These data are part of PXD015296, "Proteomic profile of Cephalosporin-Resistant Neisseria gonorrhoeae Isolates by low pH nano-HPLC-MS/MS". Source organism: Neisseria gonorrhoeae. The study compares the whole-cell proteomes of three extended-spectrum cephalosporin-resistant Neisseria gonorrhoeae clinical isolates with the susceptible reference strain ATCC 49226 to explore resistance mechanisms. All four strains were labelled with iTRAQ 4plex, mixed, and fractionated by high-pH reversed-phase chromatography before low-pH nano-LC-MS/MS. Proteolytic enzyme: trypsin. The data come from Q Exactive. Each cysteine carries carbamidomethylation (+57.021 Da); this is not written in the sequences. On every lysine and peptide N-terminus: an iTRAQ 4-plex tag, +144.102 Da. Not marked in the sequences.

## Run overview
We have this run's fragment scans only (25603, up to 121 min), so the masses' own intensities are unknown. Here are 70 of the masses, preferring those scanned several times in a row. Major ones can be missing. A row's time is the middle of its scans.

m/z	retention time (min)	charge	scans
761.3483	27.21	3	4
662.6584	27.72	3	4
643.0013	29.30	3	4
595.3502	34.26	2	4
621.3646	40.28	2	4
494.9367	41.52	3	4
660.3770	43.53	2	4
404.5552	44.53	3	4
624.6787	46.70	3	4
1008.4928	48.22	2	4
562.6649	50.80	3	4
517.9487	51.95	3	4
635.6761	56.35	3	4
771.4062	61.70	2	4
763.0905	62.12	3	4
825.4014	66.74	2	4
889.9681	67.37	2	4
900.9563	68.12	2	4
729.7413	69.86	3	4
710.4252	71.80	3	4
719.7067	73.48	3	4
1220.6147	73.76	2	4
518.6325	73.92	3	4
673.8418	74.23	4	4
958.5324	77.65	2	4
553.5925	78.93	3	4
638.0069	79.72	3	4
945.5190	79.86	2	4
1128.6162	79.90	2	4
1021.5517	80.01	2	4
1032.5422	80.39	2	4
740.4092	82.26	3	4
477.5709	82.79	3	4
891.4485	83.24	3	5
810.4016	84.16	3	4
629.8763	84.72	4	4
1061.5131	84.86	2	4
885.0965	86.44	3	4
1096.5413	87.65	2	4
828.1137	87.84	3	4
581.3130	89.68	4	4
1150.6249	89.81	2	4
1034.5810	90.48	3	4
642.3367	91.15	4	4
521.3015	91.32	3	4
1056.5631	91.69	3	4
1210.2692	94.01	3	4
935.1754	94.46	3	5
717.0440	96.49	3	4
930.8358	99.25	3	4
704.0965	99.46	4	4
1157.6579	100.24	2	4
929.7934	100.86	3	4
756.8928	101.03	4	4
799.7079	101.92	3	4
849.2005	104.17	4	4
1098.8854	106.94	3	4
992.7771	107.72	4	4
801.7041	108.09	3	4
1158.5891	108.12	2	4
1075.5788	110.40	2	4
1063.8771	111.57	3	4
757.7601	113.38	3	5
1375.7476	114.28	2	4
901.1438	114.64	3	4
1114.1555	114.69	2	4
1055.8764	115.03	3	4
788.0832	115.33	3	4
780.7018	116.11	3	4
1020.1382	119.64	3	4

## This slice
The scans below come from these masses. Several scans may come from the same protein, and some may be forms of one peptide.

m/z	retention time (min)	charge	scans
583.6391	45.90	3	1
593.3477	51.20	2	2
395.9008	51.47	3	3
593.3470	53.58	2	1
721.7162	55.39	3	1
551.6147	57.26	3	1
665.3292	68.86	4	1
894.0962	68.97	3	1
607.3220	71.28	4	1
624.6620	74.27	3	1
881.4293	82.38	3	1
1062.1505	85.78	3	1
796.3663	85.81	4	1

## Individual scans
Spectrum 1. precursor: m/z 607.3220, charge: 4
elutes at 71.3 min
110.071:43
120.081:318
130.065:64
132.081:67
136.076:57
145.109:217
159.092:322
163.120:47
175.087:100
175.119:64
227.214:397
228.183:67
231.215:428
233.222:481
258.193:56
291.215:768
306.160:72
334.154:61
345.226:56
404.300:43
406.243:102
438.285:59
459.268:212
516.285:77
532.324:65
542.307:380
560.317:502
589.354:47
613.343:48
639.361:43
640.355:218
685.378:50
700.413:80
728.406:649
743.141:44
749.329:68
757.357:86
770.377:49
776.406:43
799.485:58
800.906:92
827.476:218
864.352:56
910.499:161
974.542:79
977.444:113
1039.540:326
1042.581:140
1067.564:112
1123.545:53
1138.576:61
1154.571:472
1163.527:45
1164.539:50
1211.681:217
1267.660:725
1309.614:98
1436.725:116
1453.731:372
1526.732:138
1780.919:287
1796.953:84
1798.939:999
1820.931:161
Peptide: unassigned
Several fragments fit a peptide of similar m/z: LSNTPAVFWLDENRPHDK (4+), giving y1 291.215, b2 345.226, y2 406.243, b3 459.268, b4 560.317, y4 640.355, b6 728.406, b7 827.476, y6 910.499, b8 974.542, y7 1039.540, y8 1154.571, y10 1453.731

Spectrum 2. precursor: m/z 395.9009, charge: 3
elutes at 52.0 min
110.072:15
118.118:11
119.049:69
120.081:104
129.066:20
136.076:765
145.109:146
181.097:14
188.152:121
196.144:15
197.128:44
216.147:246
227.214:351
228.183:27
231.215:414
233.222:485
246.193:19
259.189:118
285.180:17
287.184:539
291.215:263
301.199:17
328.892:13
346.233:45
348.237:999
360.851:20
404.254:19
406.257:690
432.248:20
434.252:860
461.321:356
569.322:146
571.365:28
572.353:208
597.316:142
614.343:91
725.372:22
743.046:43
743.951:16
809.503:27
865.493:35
Peptide: AAFYQLGK
Reliability: secure
From: Enolase (eno, Q5F8Z2)
Matched peaks:
  291.215 y1
  348.237 y2
  461.321 y3
  216.147 b1
  287.184 b2
  434.252 b3
  597.316 b4
  725.372 b5
  571.365 y4-H2O
  572.353 y4-NH3
  188.152 a1
  259.189 a2
  406.257 a3
  569.322 a4
  120.081 imm. F
  136.076 imm. Y
  145.109 whole tag

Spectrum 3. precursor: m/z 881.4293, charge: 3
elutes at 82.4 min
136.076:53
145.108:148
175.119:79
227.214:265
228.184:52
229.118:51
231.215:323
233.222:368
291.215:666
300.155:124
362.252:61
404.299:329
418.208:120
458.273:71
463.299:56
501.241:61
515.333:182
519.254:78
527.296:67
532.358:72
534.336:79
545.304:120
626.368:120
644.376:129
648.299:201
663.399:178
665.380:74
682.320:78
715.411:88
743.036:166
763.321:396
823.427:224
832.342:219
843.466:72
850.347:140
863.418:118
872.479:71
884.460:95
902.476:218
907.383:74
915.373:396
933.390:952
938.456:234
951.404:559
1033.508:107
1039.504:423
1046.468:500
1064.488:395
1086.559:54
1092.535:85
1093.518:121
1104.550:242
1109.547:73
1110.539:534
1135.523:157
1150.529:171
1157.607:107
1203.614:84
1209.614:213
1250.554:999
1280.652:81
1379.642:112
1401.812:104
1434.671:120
Peptide: SGETEDSTIADLAVATNCMQIK
Reliability: probable
From: Enolase (eno, Q5F8Z2)
Matched peaks:
  291.215 y1
  404.299 y2
  532.358 y3
  663.399 y4
  823.427 y5
  1109.547 y8
  418.208 b3
  519.254 b4
  648.299 b5
  763.321 b6
  850.347 b7
  951.404 b8
  1064.488 b9
  1135.523 b10
  1250.554 b11
  1434.671 b13
  515.333 y3-NH3
  1092.535 y8-NH3
  501.241 b4-H2O
  832.342 b7-H2O
  933.390 b8-H2O
  1046.468 b9-H2O
  229.118 int(DL)
  300.155 int(IAD)
  145.108 whole tag

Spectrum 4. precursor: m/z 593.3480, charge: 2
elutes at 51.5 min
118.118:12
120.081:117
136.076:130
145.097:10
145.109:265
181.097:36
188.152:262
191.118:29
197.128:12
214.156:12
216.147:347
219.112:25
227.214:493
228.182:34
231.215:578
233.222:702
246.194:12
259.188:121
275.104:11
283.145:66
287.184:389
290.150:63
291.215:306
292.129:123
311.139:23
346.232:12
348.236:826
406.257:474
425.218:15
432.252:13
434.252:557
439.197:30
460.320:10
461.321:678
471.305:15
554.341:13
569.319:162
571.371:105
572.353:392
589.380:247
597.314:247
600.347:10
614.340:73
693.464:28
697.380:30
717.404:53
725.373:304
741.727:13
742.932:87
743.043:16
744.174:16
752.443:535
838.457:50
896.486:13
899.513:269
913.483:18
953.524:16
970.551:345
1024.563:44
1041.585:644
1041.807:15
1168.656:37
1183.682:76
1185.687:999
Same neutral mass as scan 2, in a different charge state. The peaks in common include that scan's b1, b2, b3, b4, b5, y1, y2 and y3.
Peptide: AAFYQLGK
Reliability: secure
From: Enolase (eno, Q5F8Z2)
Matched peaks:
  291.215 y1
  348.236 y2
  461.321 y3
  589.380 y4
  752.443 y5
  899.513 y6
  970.551 y7
  216.147 b1
  287.184 b2
  434.252 b3
  597.314 b4
  725.373 b5
  838.457 b6
  571.371 y4-H2O
  572.353 y4-NH3
  953.524 y7-NH3
  188.152 a1
  259.188 a2
  406.257 a3
  569.319 a4
  697.380 a5
  1185.687 precursor
  191.118 int(AF-CO)
  219.112 int(AF)
  283.145 int(FY-CO)
  292.129 int(YQ)
  311.139 int(FY)
  439.197 int(FYQ)
  120.081 imm. F
  136.076 imm. Y
  145.109 whole tag

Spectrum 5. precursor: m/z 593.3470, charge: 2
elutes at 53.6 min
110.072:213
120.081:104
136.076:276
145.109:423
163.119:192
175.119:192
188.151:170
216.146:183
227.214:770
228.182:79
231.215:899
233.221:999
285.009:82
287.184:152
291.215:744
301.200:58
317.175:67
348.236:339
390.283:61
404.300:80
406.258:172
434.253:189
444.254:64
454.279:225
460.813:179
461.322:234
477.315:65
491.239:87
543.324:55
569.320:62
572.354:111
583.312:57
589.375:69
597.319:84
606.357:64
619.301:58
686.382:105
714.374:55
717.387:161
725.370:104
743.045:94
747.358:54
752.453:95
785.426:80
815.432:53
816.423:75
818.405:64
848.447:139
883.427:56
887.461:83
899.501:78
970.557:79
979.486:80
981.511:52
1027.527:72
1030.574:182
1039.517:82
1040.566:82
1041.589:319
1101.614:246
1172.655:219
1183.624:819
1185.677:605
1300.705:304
Same neutral mass as scan 2, in a different charge state, but 2 min later. Shared peaks include scan 2's b1, b2, b3, b4, b5, y1, y2 and y3.
Peptide: AAFYQLGK
Reliability: secure
From: Enolase (eno, Q5F8Z2)
Matched peaks:
  291.215 y1
  348.236 y2
  461.322 y3
  589.375 y4
  752.453 y5
  899.501 y6
  970.557 y7
  216.146 b1
  287.184 b2
  434.253 b3
  597.319 b4
  725.370 b5
  572.354 y4-NH3
  188.151 a1
  406.258 a3
  569.320 a4
  120.081 imm. F
  136.076 imm. Y
  145.109 whole tag
Probable co-eluting peptide: AVEAGDKAAAQAVYQESVK (4+), giving y2 390.283, b3 444.254, y3 477.315, y4 606.357, b8 1030.574, b9 1101.614, b10 1172.655, b11 1300.705

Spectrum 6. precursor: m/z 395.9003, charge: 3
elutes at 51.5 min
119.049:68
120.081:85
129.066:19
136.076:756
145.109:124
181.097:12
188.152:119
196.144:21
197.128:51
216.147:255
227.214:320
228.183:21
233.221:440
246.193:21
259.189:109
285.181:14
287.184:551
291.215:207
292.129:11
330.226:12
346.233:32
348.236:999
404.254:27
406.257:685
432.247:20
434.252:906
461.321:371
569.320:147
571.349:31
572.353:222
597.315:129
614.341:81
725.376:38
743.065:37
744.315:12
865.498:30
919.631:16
The same neutral mass as scan 5, in a different charge state, but 2 min earlier. Recurring here: scan 5's b1, b2, b3, b4, b5, y1, y2 and y3.
Peptide: AAFYQLGK
Reliability: secure
From: Enolase (eno, Q5F8Z2)
Matched peaks:
  291.215 y1
  348.236 y2
  461.321 y3
  216.147 b1
  287.184 b2
  434.252 b3
  597.315 b4
  725.376 b5
  330.226 y2-H2O
  572.353 y4-NH3
  188.152 a1
  259.189 a2
  406.257 a3
  569.320 a4
  292.129 int(YQ)
  120.081 imm. F
  136.076 imm. Y
  145.109 whole tag

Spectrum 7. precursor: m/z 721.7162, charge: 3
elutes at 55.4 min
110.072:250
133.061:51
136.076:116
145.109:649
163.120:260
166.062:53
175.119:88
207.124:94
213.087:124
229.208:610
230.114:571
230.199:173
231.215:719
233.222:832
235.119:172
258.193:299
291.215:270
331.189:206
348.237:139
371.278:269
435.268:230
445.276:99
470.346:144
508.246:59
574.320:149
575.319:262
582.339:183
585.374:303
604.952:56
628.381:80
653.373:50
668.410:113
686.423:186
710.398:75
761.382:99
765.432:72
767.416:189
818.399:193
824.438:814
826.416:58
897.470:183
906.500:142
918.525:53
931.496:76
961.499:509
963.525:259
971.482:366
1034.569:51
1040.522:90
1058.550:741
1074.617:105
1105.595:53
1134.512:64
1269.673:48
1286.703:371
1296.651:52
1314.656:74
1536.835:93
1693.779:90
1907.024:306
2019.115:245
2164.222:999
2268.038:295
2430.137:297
Peptide: IIVDTYGGAAPHGGGAFSGK
Reliability: secure
From: S-adenosylmethionine synthase (metK, Q5FAC0)
Matched peaks:
  291.215 y1
  348.237 y2
  435.268 y3
  582.339 y4
  653.373 y5
  710.398 y6
  767.416 y7
  824.438 y8
  961.499 y9
  1058.550 y10
  1314.656 y14
  258.193 b1
  371.278 b2
  470.346 b3
  585.374 b4
  686.423 b5
  906.500 b7
  963.525 b8
  1034.569 b9
  1105.595 b10
  1296.651 y14-H2O
  668.410 b5-H2O
  230.199 a1
  110.072 imm. H
  136.076 imm. Y
  145.109 whole tag
Probable co-eluting peptide: IIGAEHIPDRPSVICAK (3+), giving b5 628.381, y7 918.525, y8 1074.617, y10 1286.703, y12 1536.835, y16 1907.024

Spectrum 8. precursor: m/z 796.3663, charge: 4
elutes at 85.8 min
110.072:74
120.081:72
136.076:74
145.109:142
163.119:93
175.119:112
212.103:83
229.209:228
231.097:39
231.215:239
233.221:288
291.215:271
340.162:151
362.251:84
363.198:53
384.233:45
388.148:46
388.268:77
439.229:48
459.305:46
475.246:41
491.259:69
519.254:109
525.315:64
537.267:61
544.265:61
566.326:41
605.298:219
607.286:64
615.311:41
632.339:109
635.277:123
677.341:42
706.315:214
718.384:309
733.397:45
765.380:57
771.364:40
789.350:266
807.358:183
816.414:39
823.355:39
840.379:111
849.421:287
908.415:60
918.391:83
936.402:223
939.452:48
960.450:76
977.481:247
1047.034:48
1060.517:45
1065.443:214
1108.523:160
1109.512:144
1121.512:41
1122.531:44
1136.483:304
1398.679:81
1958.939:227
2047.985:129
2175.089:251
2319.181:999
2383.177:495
Peptide: ICGCATEEAPNQLTGNDVMQMLNQSTR
Reliability: secure
From: Lipoprotein (WHOF_00728C, A0AB74EDM4)
Matched peaks:
  175.119 y1
  363.198 y3
  491.259 y4
  605.298 y5
  718.384 y6
  849.421 y7
  977.481 y8
  1108.523 y9
  475.246 b3
  635.277 b4
  706.315 b5
  807.358 b6
  936.402 b7
  1065.443 b8
  1136.483 b9
  960.450 y8-NH3
  789.350 b6-H2O
  918.391 b7-H2O
  340.162 int(PNQ)
  388.148 int(TGND)
  145.109 whole tag

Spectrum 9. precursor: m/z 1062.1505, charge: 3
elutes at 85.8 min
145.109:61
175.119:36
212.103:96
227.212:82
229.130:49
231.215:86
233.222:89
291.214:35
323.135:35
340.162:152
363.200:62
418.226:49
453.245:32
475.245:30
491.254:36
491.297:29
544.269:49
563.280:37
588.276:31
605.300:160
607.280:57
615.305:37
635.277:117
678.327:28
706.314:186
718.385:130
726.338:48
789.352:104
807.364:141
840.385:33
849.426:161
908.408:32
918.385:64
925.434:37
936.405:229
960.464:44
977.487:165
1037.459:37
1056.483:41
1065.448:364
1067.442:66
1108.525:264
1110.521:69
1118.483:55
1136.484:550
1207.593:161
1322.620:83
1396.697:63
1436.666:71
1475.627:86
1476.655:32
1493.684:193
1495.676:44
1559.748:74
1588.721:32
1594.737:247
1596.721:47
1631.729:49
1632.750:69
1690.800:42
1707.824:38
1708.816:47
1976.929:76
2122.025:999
Peptide: ICGCATEEAPNQLTGNDVMQMLNQSTR with an M+2 precursor
Reliability: secure
From: Lipoprotein (WHOF_00728C, A0AB74EDM4)
Matched peaks:
  175.119 y1
  363.200 y3
  491.254 y4
  605.300 y5
  718.385 y6
  849.426 y7
  977.487 y8
  1108.525 y9
  1207.593 y10
  1322.620 y11
  1436.666 y12
  1493.684 y13
  1594.737 y14
  1707.824 y15
  418.226 b2
  475.245 b3
  635.277 b4
  706.314 b5
  807.364 b6
  936.405 b7
  1065.448 b8
  1136.484 b9
  1475.627 b12
  1588.721 b13
  588.276 y5-NH3
  960.464 y8-NH3
  1476.655 y13-NH3
  1690.800 y15-NH3
  789.352 b6-H2O
  1118.483 b9-H2O
  607.280 a4
  908.408 a7
  1037.459 a8
  212.103 int(PN)
  340.162 int(PNQ)
  453.245 int(PNQL)
  145.109 whole tag
  1708.816 y15 isotope

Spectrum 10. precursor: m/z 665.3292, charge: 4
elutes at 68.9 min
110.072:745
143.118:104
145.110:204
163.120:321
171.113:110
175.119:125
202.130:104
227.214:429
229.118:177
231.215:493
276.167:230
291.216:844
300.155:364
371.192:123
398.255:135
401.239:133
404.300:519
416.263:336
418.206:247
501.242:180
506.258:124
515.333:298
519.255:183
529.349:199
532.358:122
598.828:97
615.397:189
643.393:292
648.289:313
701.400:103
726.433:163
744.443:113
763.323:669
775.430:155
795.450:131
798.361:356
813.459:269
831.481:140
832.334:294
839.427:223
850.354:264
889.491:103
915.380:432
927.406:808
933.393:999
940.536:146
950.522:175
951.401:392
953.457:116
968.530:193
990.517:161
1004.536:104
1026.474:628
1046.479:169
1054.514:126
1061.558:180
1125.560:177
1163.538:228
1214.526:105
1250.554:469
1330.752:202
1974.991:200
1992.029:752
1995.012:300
Against scan 3, the neutral mass is about 16.02 Da heavier. The peaks in common include scan 3's b5, b6, b7, b8, b11, y1, y2 and y3. Shifted by that mass: scan 3's y8 to 1125.560.
Peptide: SGETEDSTIADLAVATNCM(ox)QIK
Reliability: secure
From: Enolase (eno, Q5F8Z2)
Matched peaks:
  291.216 y1
  404.300 y2
  532.358 y3
  839.427 y5
  953.457 y6
  1054.514 y7
  1125.560 y8
  418.206 b3
  519.255 b4
  648.289 b5
  763.323 b6
  850.354 b7
  951.401 b8
  1250.554 b11
  515.333 y3-NH3
  615.397 y4-CH4SO
  775.430 y5-CH4SO
  990.517 y7-CH4SO
  1061.558 y8-CH4SO
  501.242 b4-H2O
  933.393 b8-H2O
  1046.479 b9-H2O
  300.155 int(IAD)
  371.192 int(ADLA)
  145.110 whole tag
Probable co-eluting peptide: GITINTSHVEYETETR (3+), giving y1 175.119, y2 276.167, b3 416.263, y4 506.258, b4 529.349, b5 643.393, b6 744.443, y6 798.361, y7 927.406, b8 968.530, y8 1026.474, y9 1163.538

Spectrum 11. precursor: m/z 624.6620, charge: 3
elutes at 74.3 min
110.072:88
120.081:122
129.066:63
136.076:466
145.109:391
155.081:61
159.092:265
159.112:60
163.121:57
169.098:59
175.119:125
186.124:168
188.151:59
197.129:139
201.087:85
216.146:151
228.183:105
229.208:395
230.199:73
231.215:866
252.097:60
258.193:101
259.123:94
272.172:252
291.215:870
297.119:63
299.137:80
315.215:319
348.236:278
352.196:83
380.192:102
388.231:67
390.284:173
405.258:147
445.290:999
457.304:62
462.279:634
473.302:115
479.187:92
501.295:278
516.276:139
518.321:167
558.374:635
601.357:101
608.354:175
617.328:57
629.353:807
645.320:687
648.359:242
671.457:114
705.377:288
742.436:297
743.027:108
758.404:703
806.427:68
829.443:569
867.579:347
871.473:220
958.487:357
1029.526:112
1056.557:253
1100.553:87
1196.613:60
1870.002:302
Peptide: IEEELAEAAYYPGK with an M+1 precursor
Reliability: secure
From: Enolase (eno, Q5F8Z2)
Matched peaks:
  291.215 y1
  348.236 y2
  445.290 y3
  608.354 y4
  258.193 b1
  516.276 b3
  645.320 b4
  758.404 b5
  829.443 b6
  958.487 b7
  1029.526 b8
  1100.553 b9
  230.199 a1
  617.328 a4
  136.076 imm. Y
  145.109 whole tag

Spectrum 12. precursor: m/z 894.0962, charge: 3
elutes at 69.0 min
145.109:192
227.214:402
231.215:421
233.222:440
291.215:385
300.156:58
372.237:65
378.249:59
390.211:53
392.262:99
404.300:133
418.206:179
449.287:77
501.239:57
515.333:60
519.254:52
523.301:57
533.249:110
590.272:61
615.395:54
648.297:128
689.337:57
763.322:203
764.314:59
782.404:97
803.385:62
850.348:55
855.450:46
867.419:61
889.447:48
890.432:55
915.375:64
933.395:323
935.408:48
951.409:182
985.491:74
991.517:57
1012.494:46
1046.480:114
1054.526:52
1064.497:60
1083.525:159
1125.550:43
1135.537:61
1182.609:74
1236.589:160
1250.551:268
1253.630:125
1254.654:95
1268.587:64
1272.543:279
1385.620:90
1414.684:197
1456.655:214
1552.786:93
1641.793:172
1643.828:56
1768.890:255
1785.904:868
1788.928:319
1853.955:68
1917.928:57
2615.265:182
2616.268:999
Relative to scan 10, this peptide measures about 21.98 Da heavier. Recurring here: scan 10's b5, b6, b7, b8, y1, y2, y7 and y8. Shifted by that mass: that scan's b11 to 1272.543.
Peptide: SGETEDSTIADLAVATNCM(ox)QIK with a sodium ion in place of a proton (+21.982 Da); the site is not settled
Reliability: probable
From: Enolase (eno, Q5F8Z2)
Matched peaks:
  291.215 y1
  404.300 y2
  1054.526 y7
  1125.550 y8
  1917.928 y16
  418.206 b3
  519.254 b4
  648.297 b5
  763.322 b6
  850.348 b7
  951.409 b8
  1064.497 b9
  1135.537 b10
  1272.543 b11
  1385.620 b12
  1456.655 b13
  515.333 y3-NH3
  615.395 y4-CH4SO
  1552.786 y13-CH4SO
  1853.955 y16-CH4SO
  501.239 b4-H2O
  933.395 b8-H2O
  1046.480 b9-H2O
  390.211 a3
  145.109 whole tag

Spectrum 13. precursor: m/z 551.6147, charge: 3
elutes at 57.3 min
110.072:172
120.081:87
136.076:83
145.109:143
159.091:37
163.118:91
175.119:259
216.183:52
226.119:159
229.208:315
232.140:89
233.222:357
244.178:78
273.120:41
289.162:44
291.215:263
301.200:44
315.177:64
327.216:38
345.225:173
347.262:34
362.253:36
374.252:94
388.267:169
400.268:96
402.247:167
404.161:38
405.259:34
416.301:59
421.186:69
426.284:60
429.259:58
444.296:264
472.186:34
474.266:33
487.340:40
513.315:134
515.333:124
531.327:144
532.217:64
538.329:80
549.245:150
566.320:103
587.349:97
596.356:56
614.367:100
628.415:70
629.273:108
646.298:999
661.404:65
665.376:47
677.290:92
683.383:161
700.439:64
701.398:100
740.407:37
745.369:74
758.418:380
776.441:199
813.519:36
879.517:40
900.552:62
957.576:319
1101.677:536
Peptide: not identified
Several fragments fit a peptide of similar m/z: VTVSTSGMVPQMDR (3+), giving y1 175.119, b2 345.225, y3 421.186, b3 444.296, b4 531.327, y4 549.245, y5 646.298, y6 745.369

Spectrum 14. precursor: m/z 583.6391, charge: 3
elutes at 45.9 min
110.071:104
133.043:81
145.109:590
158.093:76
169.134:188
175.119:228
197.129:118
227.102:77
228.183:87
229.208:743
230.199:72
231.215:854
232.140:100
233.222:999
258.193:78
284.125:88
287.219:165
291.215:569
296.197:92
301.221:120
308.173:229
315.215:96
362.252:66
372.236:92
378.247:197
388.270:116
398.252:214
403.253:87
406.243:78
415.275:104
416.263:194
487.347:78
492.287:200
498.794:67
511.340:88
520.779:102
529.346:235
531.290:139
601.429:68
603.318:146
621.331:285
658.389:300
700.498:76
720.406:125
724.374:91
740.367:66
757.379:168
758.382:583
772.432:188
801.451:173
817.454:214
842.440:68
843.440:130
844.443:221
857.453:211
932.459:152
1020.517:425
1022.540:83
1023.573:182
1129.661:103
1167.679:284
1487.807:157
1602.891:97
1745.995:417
Peptide: GLTLENCPVENSK
Reliability: secure
From: Cryptic plasmid protein B (cppB, P07049)
Matched peaks:
  291.215 y1
  378.247 y2
  492.287 y3
  621.331 y4
  720.406 y5
  817.454 y6
  315.215 b2
  416.263 b3
  529.346 b4
  658.389 b5
  772.432 b6
  932.459 b7
  603.318 y4-H2O
  398.252 b3-H2O
  511.340 b4-H2O
  287.219 a2
  388.270 a3
  133.043 imm. C(cam)
  145.109 whole tag

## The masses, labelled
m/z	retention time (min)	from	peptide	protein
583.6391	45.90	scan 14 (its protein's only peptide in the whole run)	GLTLENCPVENSK	cppB (rests on one peptide)
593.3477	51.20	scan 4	AAFYQLGK	eno
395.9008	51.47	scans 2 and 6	AAFYQLGK	eno
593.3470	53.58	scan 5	AAFYQLGK	eno
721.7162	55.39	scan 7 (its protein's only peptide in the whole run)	IIVDTYGGAAPHGGGAFSGK	metK (rests on one peptide)
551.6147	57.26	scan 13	unlabelled	-
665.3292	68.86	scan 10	SGETEDSTIADLAVATNCM(ox)QIK	eno
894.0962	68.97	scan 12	SGETEDSTIADLAVATNCM(ox)QIK plus a sodium ion in place of a proton (+21.982 Da), site not determined	eno
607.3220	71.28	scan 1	unlabelled	-
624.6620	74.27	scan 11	IEEELAEAAYYPGK with an M+1 precursor	eno
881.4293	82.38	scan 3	SGETEDSTIADLAVATNCMQIK	eno
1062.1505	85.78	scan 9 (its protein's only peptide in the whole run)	ICGCATEEAPNQLTGNDVMQMLNQSTR with an M+2 precursor	Lipoprotein (A0AB74EDM4) (rests on one peptide)
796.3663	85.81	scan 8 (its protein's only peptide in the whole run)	ICGCATEEAPNQLTGNDVMQMLNQSTR	Lipoprotein (A0AB74EDM4) (rests on one peptide)

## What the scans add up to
- Scans 2, 3, 4, 5, 6, 10, 11 and 12: 3 peptides of Enolase (eno, Q5F8Z2). These scans cover residues 367-388 and 407-428 of its 428 residues.